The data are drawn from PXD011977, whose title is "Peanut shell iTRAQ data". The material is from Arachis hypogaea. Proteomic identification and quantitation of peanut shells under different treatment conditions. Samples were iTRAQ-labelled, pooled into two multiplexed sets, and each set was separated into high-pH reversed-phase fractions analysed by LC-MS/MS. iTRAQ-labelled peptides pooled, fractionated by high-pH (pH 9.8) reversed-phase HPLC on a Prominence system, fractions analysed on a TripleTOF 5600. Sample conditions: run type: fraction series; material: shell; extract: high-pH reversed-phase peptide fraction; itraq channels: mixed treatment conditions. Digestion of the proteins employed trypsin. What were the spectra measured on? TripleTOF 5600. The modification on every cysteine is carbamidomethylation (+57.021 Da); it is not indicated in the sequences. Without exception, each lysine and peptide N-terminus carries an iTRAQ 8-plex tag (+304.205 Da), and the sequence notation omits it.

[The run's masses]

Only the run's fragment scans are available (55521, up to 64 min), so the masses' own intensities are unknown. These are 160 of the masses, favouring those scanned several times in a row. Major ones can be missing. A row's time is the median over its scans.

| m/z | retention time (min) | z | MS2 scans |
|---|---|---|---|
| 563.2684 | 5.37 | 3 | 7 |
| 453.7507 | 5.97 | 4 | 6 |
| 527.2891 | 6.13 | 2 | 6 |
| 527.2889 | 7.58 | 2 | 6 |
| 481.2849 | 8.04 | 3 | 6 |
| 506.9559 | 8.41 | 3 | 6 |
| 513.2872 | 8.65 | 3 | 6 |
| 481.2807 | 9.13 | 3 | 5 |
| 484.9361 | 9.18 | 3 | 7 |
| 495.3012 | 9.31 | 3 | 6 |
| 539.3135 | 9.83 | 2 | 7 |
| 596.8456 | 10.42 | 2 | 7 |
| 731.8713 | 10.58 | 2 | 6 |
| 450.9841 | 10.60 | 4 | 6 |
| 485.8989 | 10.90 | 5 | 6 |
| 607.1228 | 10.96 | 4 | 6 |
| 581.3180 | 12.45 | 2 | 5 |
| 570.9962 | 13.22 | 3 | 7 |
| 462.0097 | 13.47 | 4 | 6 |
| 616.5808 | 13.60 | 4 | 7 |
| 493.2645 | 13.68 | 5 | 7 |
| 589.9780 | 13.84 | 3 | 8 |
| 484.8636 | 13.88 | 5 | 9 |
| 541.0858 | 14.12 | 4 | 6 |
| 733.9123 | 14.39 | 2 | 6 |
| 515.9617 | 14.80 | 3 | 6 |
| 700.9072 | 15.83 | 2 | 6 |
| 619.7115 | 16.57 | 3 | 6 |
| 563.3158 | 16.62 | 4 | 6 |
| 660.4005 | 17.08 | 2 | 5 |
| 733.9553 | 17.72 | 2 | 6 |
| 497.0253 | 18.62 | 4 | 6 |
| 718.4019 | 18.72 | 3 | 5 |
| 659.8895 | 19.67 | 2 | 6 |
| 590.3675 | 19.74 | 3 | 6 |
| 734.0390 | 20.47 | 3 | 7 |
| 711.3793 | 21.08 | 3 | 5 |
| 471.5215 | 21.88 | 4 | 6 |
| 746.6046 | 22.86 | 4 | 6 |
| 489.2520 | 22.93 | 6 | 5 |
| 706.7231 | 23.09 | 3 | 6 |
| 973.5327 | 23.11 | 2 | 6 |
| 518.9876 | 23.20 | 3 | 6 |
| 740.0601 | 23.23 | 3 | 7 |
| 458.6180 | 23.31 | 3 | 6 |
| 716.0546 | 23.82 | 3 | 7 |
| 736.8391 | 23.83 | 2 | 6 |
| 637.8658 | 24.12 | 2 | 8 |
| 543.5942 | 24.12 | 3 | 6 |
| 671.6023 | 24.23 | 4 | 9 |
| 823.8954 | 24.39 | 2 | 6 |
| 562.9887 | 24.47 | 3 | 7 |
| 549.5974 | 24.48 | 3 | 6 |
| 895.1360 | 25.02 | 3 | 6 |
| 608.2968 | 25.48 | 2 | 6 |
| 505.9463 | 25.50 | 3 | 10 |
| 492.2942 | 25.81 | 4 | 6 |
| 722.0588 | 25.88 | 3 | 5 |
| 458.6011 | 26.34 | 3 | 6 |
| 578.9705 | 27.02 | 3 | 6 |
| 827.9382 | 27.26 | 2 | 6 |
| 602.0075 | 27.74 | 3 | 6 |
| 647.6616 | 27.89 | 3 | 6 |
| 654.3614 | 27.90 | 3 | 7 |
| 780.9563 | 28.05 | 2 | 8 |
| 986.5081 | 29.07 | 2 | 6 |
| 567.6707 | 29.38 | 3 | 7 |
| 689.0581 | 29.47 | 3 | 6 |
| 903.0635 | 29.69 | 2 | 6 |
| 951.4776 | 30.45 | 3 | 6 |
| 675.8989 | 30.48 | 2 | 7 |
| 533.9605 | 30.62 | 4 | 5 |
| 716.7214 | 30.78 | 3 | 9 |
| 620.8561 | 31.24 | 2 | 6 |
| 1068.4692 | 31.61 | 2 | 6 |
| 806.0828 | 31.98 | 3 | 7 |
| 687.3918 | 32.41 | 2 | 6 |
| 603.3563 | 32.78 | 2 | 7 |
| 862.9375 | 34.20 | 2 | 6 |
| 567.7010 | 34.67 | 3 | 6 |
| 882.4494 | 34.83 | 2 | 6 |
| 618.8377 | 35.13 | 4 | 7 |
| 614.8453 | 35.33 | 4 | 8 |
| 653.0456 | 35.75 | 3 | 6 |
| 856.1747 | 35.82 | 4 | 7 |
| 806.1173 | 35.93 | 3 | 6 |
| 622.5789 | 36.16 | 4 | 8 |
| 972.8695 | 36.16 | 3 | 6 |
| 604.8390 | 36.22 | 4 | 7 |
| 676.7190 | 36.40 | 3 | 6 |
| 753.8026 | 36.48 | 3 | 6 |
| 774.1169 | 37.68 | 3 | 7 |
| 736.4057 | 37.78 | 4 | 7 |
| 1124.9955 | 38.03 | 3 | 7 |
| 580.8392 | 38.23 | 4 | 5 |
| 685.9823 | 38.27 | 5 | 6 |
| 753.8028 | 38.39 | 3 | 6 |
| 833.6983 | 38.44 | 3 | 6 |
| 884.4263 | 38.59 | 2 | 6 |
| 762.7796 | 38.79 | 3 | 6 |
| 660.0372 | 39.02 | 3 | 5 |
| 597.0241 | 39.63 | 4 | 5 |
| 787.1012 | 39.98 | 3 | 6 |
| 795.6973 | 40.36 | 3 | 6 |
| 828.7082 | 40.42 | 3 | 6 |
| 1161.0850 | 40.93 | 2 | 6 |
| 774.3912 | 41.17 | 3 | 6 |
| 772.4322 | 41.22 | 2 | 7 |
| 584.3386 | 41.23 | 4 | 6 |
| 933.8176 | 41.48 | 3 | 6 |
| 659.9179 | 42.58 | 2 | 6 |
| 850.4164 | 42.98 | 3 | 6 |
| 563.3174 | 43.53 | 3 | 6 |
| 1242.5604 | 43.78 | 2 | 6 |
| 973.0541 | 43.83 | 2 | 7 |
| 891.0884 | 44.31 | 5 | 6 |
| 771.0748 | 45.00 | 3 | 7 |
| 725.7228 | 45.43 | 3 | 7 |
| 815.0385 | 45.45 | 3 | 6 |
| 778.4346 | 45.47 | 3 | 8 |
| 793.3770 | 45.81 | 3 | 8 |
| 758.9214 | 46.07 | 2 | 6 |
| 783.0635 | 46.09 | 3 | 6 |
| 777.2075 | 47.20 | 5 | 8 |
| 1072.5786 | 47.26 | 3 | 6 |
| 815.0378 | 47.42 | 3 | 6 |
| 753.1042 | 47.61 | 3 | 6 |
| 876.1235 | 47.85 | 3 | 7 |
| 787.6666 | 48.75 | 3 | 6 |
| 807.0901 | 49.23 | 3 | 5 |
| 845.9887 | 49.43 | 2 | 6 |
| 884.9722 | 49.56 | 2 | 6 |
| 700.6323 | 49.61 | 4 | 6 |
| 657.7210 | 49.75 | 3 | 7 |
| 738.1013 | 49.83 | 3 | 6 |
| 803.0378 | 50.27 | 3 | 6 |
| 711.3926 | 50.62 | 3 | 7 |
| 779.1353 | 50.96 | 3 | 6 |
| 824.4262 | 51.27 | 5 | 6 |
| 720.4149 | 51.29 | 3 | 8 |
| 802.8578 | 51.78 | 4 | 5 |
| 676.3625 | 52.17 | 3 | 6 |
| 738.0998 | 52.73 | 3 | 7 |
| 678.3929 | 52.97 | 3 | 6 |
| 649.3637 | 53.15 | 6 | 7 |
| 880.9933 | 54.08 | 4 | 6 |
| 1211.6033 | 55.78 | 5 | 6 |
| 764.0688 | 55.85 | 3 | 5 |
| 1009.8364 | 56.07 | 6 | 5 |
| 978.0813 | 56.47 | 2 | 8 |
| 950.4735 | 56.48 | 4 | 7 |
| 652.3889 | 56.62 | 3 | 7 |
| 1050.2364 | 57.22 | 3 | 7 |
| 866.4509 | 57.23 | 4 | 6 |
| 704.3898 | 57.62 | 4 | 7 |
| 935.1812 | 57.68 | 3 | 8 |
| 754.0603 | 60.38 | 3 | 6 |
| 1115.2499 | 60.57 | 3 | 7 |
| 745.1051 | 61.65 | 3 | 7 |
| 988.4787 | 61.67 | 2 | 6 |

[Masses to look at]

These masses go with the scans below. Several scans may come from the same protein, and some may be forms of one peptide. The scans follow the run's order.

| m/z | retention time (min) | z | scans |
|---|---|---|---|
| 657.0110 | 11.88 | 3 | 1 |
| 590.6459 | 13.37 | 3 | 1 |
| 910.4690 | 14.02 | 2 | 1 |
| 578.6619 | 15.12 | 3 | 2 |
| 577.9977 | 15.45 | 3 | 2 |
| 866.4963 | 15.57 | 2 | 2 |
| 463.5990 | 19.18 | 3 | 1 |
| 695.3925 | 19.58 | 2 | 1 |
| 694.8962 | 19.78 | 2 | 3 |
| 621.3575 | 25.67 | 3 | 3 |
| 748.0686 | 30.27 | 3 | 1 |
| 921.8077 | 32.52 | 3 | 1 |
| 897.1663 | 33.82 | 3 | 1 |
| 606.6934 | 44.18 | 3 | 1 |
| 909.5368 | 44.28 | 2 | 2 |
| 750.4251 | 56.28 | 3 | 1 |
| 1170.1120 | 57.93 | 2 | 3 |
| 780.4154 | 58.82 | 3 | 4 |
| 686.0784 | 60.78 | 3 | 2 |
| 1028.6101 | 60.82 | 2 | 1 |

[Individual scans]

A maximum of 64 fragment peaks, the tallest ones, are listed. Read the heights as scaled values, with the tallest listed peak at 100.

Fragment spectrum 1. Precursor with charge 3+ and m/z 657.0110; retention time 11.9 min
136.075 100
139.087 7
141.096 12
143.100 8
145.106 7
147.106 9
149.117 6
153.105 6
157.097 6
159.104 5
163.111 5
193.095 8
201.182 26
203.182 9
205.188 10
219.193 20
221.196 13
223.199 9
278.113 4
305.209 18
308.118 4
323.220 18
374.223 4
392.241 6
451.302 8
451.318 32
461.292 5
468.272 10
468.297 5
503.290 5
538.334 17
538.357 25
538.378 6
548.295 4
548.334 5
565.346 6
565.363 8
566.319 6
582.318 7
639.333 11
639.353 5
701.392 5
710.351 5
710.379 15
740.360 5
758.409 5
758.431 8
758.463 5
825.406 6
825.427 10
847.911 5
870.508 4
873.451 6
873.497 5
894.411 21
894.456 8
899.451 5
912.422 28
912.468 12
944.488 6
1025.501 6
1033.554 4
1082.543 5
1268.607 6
Peptide candidates:
#1 YGGGAN[+0.9840]SLADGYSK	near certain
Assigned peaks:
- 136.075: Imm-Y
- 451.318: y(1)
- 912.422: b(7)
- 538.357: y(2)
- 894.411: b(7)-H2O
- 305.209: cleaved tag
- 710.379: b(5)
- 639.333: b(4)
- 468.272: b(1)
- 758.431: y(4)
- 582.318: b(3)
- 1025.501: b(8)
- 873.451: y(5)
- 825.406: b(6)
- 1268.607: b(11)
- 944.488: y(6)

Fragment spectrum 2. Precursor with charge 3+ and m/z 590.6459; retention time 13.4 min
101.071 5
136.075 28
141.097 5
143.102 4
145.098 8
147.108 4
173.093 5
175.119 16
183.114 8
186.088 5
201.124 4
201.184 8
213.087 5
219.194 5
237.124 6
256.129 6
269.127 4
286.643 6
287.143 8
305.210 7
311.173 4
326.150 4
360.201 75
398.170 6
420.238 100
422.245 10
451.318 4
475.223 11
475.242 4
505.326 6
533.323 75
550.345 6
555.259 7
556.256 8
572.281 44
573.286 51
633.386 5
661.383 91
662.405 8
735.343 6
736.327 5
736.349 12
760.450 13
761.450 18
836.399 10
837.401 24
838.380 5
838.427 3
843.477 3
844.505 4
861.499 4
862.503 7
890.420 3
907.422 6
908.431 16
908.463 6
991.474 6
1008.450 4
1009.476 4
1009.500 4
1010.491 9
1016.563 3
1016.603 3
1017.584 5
Peptide candidates: none found

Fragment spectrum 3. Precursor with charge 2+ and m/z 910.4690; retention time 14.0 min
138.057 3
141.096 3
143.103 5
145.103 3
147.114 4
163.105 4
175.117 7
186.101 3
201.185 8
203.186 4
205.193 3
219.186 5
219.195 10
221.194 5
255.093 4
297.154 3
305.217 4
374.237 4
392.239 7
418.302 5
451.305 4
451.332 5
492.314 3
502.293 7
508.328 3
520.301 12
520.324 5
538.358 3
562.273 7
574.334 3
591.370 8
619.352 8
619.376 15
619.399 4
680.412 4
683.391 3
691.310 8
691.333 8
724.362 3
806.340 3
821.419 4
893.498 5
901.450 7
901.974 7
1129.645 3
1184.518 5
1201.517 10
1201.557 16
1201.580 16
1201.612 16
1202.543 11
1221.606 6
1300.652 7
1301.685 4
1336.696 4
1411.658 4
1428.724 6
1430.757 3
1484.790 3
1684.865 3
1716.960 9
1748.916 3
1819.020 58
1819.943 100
Peptide candidates:
#1 SQVPAQVDENWSR	near certain
Assigned peaks:
- 1201.557: y(10)
- 619.376: b(3)
- 520.301: b(2)
- 691.310: y(5)
- 591.370: a(3)
- 392.239: b(1)
- 502.293: b(2)-H2O
- 175.117: y(1)
- 1300.652: y(11)
- 562.273: y(4)
- 901.450: prec-H2O^2
- 1184.518: y(10)-NH3
- 1411.658: y(12)-NH3
- 492.314: a(2)
- 297.154: int(PAQ)
- 806.340: y(6)

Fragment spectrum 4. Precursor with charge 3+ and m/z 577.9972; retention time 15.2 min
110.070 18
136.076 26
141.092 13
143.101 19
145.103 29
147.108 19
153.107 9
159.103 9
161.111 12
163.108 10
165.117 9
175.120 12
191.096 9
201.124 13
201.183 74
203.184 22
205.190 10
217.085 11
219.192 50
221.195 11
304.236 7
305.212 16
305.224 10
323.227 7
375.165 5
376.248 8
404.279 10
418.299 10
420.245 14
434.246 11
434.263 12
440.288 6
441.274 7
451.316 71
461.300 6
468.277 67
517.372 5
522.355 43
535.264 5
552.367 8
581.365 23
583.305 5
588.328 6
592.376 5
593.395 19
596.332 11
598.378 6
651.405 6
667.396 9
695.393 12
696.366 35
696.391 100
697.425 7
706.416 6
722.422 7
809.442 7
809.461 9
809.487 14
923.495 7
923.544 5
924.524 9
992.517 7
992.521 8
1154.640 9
Peptide candidates:
#1 YIDINSEAAK	near certain
Assigned peaks:
- 696.391: b(3)
- 451.316: y(1)
- 468.277: b(1)
- 522.355: y(2)
- 136.076: Imm-Y
- 581.365: b(2)
- 593.395: y(3)
- 305.212: cleaved tag
- 809.461: b(4)
- 992.521: b(6)-H2O
- 923.495: y(6)
- 722.422: y(4)
- 440.288: a(1)

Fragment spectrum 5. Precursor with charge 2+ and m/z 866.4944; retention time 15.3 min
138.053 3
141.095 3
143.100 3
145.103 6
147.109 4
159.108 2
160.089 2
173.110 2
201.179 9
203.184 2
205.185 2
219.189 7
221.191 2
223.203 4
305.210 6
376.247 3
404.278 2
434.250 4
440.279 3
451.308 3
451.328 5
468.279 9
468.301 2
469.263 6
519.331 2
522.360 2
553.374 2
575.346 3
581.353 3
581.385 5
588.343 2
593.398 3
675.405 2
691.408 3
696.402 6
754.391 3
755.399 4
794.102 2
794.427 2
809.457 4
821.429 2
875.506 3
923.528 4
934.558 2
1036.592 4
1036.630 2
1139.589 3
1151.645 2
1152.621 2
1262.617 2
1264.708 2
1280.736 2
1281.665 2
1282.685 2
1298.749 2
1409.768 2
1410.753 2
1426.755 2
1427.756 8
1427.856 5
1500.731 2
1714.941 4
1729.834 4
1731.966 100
Same neutral mass as scan 4, at another charge and at about the same time. Shared peaks include that scan's b(1), b(2), b(4), y(2) and y(3).
Peptide candidates:
#1 YIDINSEAAK	very likely
Assigned peaks:
- 1731.966: prec
- 468.279: b(1)
- 923.528: b(5)
- 809.457: b(4)
- 1036.592: y(7)
- 593.398: y(3)
- 581.353: b(2)
- 1139.589: b(7)
- 440.279: a(1)
- 522.360: y(2)
- 1281.665: b(9)
- 1264.708: y(9)
- 553.374: a(2)

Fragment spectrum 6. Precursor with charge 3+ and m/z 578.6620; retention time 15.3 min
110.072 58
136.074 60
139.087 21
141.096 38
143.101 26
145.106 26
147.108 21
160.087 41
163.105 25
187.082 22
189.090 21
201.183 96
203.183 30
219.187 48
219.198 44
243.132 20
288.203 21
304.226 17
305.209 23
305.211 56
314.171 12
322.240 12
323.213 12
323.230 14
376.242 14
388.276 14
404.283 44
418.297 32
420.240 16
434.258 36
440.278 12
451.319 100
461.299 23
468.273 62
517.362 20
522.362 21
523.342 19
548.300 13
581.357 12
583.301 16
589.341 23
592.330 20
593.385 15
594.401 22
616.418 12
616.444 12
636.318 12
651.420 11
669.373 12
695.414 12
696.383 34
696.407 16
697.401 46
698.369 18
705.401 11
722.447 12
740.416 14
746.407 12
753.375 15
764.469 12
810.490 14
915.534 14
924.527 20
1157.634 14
Peptide candidates:
#1 YIDIN[+0.9840]SEAAK selected as M+1	likely
#2 YIDINSEAAK selected as M+2	long shot
Either deamidation, or the instrument picked a heavier isotope.
Assigned peaks (top candidate):
- 451.319: y(1)
- 468.273: b(1)
- 136.074: Imm-Y
- 305.211: cleaved tag
- 696.383: b(3)
- 522.362: y(2)
- 593.385: y(3)
- 722.447: y(4)
- 581.357: b(2)
- 440.278: a(1)
- 705.401: y(4)-NH3

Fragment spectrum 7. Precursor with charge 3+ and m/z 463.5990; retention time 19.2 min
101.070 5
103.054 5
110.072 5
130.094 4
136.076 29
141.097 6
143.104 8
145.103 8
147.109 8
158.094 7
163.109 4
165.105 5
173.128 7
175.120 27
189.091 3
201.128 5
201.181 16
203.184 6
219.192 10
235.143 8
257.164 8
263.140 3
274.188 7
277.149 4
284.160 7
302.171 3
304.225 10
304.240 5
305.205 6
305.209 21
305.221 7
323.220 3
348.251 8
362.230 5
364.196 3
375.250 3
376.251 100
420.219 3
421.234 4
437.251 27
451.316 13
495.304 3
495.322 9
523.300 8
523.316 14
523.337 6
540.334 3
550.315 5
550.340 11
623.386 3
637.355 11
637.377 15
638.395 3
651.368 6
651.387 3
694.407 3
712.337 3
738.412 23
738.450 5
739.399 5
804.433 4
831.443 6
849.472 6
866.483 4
Peptide candidates:
#1 AFQTSLYVR	near certain
Assigned peaks:
- 376.251: b(1)
- 136.076: Imm-Y
- 437.251: y(3)
- 175.120: y(1)
- 738.412: y(6)
- 637.377: y(5)
- 523.316: b(2)
- 550.340: y(4)
- 495.322: a(2)
- 235.143: int(YV-CO)
- 257.164: y(2)-NH3
- 348.251: a(1)
- 284.160: int(TSL-H2O)
- 158.094: y(1)-NH3
- 274.188: y(2)
- 651.368: b(3)
- 101.070: Imm-Q
- 866.483: y(7)
- 302.171: int(TSL)
- 263.140: int(YV)
- 420.219: y(3)-NH3
- 623.386: a(3)

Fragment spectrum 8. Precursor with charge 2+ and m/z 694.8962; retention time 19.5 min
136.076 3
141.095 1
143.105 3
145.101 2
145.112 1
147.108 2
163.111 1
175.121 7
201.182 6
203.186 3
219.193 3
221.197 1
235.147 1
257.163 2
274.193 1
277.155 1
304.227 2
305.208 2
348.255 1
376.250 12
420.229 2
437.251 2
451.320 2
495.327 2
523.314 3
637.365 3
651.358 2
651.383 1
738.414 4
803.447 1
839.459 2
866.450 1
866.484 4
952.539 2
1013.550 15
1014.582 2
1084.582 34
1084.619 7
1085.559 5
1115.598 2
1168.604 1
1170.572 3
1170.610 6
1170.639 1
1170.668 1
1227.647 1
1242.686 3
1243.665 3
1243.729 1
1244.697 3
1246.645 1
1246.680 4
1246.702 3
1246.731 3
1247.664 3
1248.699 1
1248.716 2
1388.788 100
Same neutral mass as scan 7, in a different charge state and at about the same time. Shared peaks include that scan's b(2), b(3), y(1), y(2), y(3), y(5), y(6) and y(7).
Peptide candidates:
#1 AFQTSLYVR	near certain
Assigned peaks:
- 1388.788: prec
- 1013.550: y(8)
- 376.250: b(1)
- 175.121: y(1)
- 738.414: y(6)
- 866.484: y(7)
- 136.076: Imm-Y
- 523.314: b(2)
- 637.365: y(5)
- 420.229: y(3)-NH3
- 437.251: y(3)
- 952.539: b(6)
- 839.459: b(5)
- 1115.598: b(7)
- 257.163: y(2)-NH3
- 495.327: a(2)
- 274.193: y(2)
- 651.383: b(3)
- 348.255: a(1)

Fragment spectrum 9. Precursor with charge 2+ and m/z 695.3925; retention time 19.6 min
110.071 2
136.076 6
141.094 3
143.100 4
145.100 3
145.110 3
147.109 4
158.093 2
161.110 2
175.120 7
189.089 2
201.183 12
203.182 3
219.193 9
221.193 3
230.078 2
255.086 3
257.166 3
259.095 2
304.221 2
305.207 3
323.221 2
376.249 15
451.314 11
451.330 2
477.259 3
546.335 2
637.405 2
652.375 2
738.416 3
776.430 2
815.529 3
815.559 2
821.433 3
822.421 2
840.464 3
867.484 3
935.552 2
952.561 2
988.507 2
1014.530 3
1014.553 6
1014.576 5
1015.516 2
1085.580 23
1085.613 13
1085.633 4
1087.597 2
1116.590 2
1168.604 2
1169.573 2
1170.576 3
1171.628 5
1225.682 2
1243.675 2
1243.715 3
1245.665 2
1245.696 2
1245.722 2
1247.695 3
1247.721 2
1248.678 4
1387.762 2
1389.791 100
Relative to scan 8, the neutral mass is about 0.99 Da heavier. The peaks in common include scan 8's b(1), y(1) and y(6). Moved by the same mass: scan 8's b(7) to 1116.590, y(8) to 1014.530.
Peptide candidates:
#1 AFQ[+0.9840]TSLYVR	toss-up
Assigned peaks:
- 376.249: b(1)
- 175.120: y(1)
- 136.076: Imm-Y
- 1014.530: y(8)
- 738.416: y(6)
- 1116.590: b(7)
- 822.421: b(5)-H2O
- 158.093: y(1)-NH3

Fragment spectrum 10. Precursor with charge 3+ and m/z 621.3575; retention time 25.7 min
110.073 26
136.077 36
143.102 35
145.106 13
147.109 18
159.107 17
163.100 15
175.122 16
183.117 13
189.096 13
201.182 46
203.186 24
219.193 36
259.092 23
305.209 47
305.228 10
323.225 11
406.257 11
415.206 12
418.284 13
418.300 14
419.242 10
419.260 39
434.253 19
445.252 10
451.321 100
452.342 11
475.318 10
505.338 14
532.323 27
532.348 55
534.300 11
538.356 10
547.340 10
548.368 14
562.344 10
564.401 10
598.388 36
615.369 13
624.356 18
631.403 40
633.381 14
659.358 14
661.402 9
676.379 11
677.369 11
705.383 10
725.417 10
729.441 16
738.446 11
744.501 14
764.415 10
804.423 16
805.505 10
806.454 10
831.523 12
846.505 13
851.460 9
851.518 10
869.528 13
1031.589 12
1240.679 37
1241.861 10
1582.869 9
Peptide candidates:
#1 NIVLSGGSTMFK	near certain
Assigned peaks:
- 451.321: y(1)
- 532.348: b(2)
- 631.403: b(3)
- 419.260: b(1)
- 598.388: y(2)
- 729.441: y(3)
- 744.501: b(4)
- 615.369: prec-H2O^3
- 831.523: b(5)

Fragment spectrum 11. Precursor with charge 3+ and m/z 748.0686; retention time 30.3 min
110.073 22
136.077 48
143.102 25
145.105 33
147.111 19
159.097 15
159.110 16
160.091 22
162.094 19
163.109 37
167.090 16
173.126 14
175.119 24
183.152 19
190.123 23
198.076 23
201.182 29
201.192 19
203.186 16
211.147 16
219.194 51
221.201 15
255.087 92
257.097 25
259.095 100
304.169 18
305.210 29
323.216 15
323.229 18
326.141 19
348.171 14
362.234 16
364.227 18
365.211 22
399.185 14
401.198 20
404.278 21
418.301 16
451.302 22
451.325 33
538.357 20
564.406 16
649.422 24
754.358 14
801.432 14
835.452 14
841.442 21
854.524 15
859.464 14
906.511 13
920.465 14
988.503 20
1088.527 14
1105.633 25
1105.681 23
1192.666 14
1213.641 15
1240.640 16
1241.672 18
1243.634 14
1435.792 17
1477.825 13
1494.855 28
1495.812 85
Peptide candidates: none found

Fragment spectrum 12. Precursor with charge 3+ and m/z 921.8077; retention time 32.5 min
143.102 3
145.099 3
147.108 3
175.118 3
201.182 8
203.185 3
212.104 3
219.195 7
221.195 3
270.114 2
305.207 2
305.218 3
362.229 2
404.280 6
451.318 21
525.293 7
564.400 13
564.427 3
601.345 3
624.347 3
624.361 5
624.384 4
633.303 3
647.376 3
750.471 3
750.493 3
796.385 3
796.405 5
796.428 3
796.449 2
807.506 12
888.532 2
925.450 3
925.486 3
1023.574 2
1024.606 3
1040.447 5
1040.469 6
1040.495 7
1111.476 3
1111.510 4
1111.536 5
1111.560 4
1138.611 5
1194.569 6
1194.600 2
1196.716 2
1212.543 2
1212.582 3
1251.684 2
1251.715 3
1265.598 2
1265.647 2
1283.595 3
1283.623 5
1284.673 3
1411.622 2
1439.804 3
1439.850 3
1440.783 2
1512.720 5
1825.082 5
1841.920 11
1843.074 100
Peptide candidates:
#1 GYVGDEDATAQTLDSEGWLK	near certain
Assigned peaks:
- 451.318: y(1)
- 564.400: y(2)
- 807.506: y(4)
- 1040.495: b(7)
- 525.293: b(2)
- 1194.569: b(9)-H2O
- 796.405: b(5)
- 624.361: b(3)
- 1138.611: y(7)
- 1111.536: y(18)-NH3^2
- 1512.720: b(12)
- 1111.510: b(8)
- 925.450: b(6)
- 1212.582: b(9)
- 1283.595: b(10)
- 750.471: y(3)
- 1265.598: b(10)-H2O
- 1023.574: y(6)
- 1251.684: y(8)
- 362.229: b(1)

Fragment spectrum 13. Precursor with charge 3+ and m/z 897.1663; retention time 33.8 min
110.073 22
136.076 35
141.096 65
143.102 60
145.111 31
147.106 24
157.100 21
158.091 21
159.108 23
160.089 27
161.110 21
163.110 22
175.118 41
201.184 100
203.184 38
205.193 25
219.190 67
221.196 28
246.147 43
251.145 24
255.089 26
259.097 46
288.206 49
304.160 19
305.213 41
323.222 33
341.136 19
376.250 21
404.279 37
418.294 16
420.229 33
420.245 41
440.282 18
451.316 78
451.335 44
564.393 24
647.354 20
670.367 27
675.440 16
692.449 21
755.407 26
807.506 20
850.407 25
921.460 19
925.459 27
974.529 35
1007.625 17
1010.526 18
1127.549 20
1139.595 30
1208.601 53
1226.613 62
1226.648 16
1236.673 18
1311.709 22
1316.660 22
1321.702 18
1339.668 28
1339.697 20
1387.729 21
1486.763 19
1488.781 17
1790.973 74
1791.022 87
Peptide candidates:
#1 DRPFMTSSIIGATSLDQLK selected as M+1	very likely
Assigned peaks:
- 451.316: y(1)
- 1226.613: b(8)
- 1208.601: b(8)-H2O
- 305.213: cleaved tag
- 420.245: b(1)
- 1139.595: b(7)
- 755.407: b(11)^2
- 564.393: y(2)
- 1311.709: a(9)
- 692.449: y(3)
- 1339.697: b(9)
- 1321.702: b(9)-H2O
- 675.440: y(3)-NH3

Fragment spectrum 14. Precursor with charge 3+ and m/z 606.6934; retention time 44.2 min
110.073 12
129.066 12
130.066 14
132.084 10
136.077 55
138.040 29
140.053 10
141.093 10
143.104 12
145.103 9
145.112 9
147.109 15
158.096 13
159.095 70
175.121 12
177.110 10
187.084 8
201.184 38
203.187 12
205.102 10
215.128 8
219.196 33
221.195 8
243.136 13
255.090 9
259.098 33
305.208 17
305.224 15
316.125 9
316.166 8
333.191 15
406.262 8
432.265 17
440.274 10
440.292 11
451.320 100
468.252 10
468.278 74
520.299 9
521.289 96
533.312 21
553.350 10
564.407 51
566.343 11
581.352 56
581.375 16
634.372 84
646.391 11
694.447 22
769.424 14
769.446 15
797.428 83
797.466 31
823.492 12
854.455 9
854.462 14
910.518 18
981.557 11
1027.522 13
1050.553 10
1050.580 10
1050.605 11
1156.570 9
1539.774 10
Peptide candidates:
#1 TDLYIASWLK	near certain
Assigned peaks:
- 451.320: y(1)
- 521.289: b(2)
- 634.372: b(3)
- 797.428: b(4)
- 136.077: Imm-Y
- 564.407: y(2)
- 910.518: b(5)
- 769.446: a(4)
- 981.557: b(6)
- 1050.580: b(7)-H2O
- 406.262: b(1)

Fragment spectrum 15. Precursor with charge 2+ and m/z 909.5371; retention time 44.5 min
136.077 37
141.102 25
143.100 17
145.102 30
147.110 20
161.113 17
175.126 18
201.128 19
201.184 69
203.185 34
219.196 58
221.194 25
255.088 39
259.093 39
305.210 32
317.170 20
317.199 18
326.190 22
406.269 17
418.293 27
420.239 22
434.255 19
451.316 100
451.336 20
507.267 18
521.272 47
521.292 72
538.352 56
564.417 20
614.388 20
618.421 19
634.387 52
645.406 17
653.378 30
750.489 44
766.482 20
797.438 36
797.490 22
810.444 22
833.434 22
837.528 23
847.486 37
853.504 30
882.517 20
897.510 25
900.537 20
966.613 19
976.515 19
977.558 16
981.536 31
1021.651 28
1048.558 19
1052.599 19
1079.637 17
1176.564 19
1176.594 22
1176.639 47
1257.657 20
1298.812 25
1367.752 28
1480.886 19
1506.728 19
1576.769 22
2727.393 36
The same neutral mass as scan 14, in a different charge state and at about the same time. Shared peaks include scan 14's b(1), b(2), b(3), b(4), y(1) and y(2).
Peptide candidates:
#1 TDLYIASWLK	near certain
Assigned peaks:
- 451.316: y(1)
- 521.292: b(2)
- 634.387: b(3)
- 750.489: y(3)
- 136.077: Imm-Y
- 797.438: b(4)
- 1021.651: y(6)
- 1367.752: b(9)
- 837.528: y(4)
- 564.417: y(2)
- 900.537: prec-H2O^2
- 406.269: b(1)

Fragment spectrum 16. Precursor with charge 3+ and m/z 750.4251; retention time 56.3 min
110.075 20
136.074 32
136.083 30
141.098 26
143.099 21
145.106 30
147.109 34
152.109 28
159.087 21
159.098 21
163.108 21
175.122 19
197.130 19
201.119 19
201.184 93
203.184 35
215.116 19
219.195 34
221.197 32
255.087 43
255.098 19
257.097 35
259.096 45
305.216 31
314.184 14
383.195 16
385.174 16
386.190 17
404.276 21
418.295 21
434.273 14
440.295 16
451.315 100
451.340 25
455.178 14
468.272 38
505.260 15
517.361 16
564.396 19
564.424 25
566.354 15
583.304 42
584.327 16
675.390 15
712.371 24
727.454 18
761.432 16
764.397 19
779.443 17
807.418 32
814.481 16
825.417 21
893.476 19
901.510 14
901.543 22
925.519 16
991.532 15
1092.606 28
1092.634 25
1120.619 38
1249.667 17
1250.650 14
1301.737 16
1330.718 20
Peptide candidates: no confident match

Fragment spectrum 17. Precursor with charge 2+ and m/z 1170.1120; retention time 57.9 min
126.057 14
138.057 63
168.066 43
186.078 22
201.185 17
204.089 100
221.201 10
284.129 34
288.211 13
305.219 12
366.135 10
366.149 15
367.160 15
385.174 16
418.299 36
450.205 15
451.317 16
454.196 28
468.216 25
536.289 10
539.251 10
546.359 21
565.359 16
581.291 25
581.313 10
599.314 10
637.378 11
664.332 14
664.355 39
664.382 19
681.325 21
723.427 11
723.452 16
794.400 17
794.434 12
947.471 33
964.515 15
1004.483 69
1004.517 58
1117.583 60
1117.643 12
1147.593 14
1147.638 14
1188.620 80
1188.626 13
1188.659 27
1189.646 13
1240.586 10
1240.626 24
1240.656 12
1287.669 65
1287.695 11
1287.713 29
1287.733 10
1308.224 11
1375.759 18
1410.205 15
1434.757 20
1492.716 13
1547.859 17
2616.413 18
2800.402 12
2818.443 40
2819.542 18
Peptide candidates:
#1 LQMGITEDVMNWTVELR	very likely
Assigned peaks:
- 418.299: b(1)
- 546.359: b(2)
- 794.400: y(13)-H2O^2
- 1147.593: y(9)
- 1492.716: y(12)

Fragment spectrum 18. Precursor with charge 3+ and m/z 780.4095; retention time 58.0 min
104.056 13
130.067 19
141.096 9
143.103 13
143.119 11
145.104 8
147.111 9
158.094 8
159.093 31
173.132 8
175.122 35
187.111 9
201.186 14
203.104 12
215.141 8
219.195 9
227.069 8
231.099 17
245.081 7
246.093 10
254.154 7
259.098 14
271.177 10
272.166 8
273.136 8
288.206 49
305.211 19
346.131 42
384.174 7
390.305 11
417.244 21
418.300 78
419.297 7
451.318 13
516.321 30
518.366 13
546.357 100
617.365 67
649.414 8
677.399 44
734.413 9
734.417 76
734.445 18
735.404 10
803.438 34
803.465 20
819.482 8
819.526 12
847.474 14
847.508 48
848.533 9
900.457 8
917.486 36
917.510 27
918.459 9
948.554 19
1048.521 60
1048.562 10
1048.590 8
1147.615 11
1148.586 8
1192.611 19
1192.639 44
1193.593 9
Same neutral mass as scan 17, in a different charge state and at about the same time. Recurring here: that scan's b(1), b(2) and y(9).
Peptide candidates:
#1 LQMGITEDVMNWTVELR	near certain
Assigned peaks:
- 546.357: b(2)
- 418.300: b(1)
- 734.417: b(4)
- 617.365: y(5)
- 1048.521: y(8)
- 288.206: y(2)
- 847.508: b(5)
- 677.399: b(3)
- 917.486: y(7)
- 175.122: y(1)
- 803.438: y(6)
- 159.093: Imm-W
- 516.321: y(4)
- 417.244: y(3)
- 948.554: b(6)
- 1192.611: b(8)
- 231.099: int(TE)
- 104.056: Imm-M
- 518.366: a(2)
- 203.104: int(TE-CO)
- 1147.615: y(9)
- 390.305: a(1)
- 271.177: y(2)-NH3
- 246.093: int(MN)
- 227.069: int(ED-H2O)
- 158.094: y(1)-NH3
- 215.141: int(IT)
- 900.457: y(7)-NH3
- 649.414: a(3)
- 245.081: int(ED)

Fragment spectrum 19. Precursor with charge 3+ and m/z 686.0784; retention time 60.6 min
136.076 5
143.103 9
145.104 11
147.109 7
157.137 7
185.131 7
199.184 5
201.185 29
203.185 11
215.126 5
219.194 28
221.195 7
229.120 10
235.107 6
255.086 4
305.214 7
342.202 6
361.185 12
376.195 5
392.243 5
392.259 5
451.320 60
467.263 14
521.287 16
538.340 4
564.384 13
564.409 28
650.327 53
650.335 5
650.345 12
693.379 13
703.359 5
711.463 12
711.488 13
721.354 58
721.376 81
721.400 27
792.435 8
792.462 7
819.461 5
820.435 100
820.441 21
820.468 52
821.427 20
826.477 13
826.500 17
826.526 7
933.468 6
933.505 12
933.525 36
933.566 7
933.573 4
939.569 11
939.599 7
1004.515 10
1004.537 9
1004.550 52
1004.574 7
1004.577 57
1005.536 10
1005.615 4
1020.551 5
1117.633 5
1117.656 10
Peptide candidates:
#1 SEEAVLAIIDFLK	near certain
Assigned peaks:
- 820.435: b(5)
- 721.376: b(4)
- 451.320: y(1)
- 650.327: b(3)
- 1004.550: b(7)
- 933.525: b(6)
- 564.409: y(2)
- 826.500: y(4)
- 521.287: b(2)
- 711.463: y(3)
- 939.569: y(5)
- 229.120: int(ID)
- 792.435: a(5)
- 305.214: cleaved tag
- 342.202: int(IID)
- 392.243: b(1)
- 703.359: b(4)-H2O
- 1117.633: b(8)

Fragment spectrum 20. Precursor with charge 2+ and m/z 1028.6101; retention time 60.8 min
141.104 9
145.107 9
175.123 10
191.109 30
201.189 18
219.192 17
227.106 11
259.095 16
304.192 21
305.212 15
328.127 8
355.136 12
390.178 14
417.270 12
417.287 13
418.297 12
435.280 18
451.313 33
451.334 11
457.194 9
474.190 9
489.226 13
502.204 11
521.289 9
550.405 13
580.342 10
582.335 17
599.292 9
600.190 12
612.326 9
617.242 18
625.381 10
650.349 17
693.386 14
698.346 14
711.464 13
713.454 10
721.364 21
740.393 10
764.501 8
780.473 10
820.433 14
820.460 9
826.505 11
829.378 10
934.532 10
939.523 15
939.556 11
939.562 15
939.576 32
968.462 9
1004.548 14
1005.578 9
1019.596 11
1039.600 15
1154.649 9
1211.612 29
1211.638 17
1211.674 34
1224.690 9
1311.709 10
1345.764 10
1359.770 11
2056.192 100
The same neutral mass as scan 19, at another charge and at about the same time. Recurring here: scan 19's b(2), b(4), b(5), b(7), y(1), y(3), y(4) and y(5).
Peptide candidates:
#1 SEEAVLAIIDFLK	near certain
Assigned peaks:
- 451.313: y(1)
- 939.576: y(5)
- 721.364: b(4)
- 305.212: cleaved tag
- 1004.548: b(7)
- 820.433: b(5)
- 711.464: y(3)
- 826.505: y(4)
- 1019.596: prec-H2O^2
- 1345.764: b(10)
- 521.289: b(2)

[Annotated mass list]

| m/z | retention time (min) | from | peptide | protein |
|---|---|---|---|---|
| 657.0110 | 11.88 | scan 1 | YGGGAN[+0.9840]SLADGYSK | Beta-galactosidase (A0A445BCW3) |
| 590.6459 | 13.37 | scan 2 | unknown | - |
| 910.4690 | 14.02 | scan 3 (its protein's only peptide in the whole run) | SQVPAQVDENWSR | Uncharacterized protein (A0A444Y5J6) (rests on one peptide) |
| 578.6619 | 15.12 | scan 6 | YIDIN[+0.9840]SEAAK selected as M+1 (uncertain) | NADP-dependent oxidoreductase domain-containing protein (A0A445AGM3) |
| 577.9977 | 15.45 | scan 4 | YIDINSEAAK | NADP-dependent oxidoreductase domain-containing protein (A0A445AGM3) |
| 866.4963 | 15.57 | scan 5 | YIDINSEAAK | NADP-dependent oxidoreductase domain-containing protein (A0A445AGM3) |
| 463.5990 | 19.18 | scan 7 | AFQTSLYVR | Beta-galactosidase (A0A445BCW3) |
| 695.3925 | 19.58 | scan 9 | AFQ[+0.9840]TSLYVR (uncertain) | Beta-galactosidase (A0A445BCW3), if the peptide is right |
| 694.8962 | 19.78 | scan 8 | AFQTSLYVR | Beta-galactosidase (A0A445BCW3) |
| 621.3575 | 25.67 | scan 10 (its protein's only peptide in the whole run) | NIVLSGGSTMFK | Actin-related protein 3 (A0A444XZJ0) (rests on one peptide) |
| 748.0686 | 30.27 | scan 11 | unknown | - |
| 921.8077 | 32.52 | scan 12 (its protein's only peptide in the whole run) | GYVGDEDATAQTLDSEGWLK | 4-coumarate--CoA ligase-like (A0A445C247) (rests on one peptide) |
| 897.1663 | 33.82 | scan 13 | DRPFMTSSIIGATSLDQLK selected as M+1 | NADP-dependent oxidoreductase domain-containing protein (A0A445AGM3) |
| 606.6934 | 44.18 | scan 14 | TDLYIASWLK | NADP-dependent oxidoreductase domain-containing protein (A0A445AGM3) |
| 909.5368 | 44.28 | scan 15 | TDLYIASWLK | NADP-dependent oxidoreductase domain-containing protein (A0A445AGM3) |
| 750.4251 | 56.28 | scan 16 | unknown | - |
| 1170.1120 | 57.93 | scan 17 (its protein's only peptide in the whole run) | LQMGITEDVMNWTVELR | Branched-chain-amino-acid aminotransferase (A0A444ZAT6) (rests on one peptide) |
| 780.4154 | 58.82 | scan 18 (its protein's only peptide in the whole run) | LQMGITEDVMNWTVELR | Branched-chain-amino-acid aminotransferase (A0A444ZAT6) (rests on one peptide) |
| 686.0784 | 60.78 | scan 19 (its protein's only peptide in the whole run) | SEEAVLAIIDFLK | Uncharacterized protein (A0A445AXE2) (rests on one peptide) |
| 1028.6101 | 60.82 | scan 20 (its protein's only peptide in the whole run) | SEEAVLAIIDFLK | Uncharacterized protein (A0A445AXE2) (rests on one peptide) |

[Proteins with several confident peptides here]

- Scans 1, 7 and 8: 2 peptides of Beta-galactosidase (Ahy_A09g041488, A0A445BCW3). These scans cover residues 1032-1054 of its 1174 residues. Scan 9 may belong here too.
- Scans 4, 5, 6, 13, 14 and 15: 3 peptides of NADP-dependent oxidoreductase domain-containing protein (Ahy_B02g059389, A0A445AGM3). These scans cover residues 122-131, 306-315 and 362-380 of its 414 residues.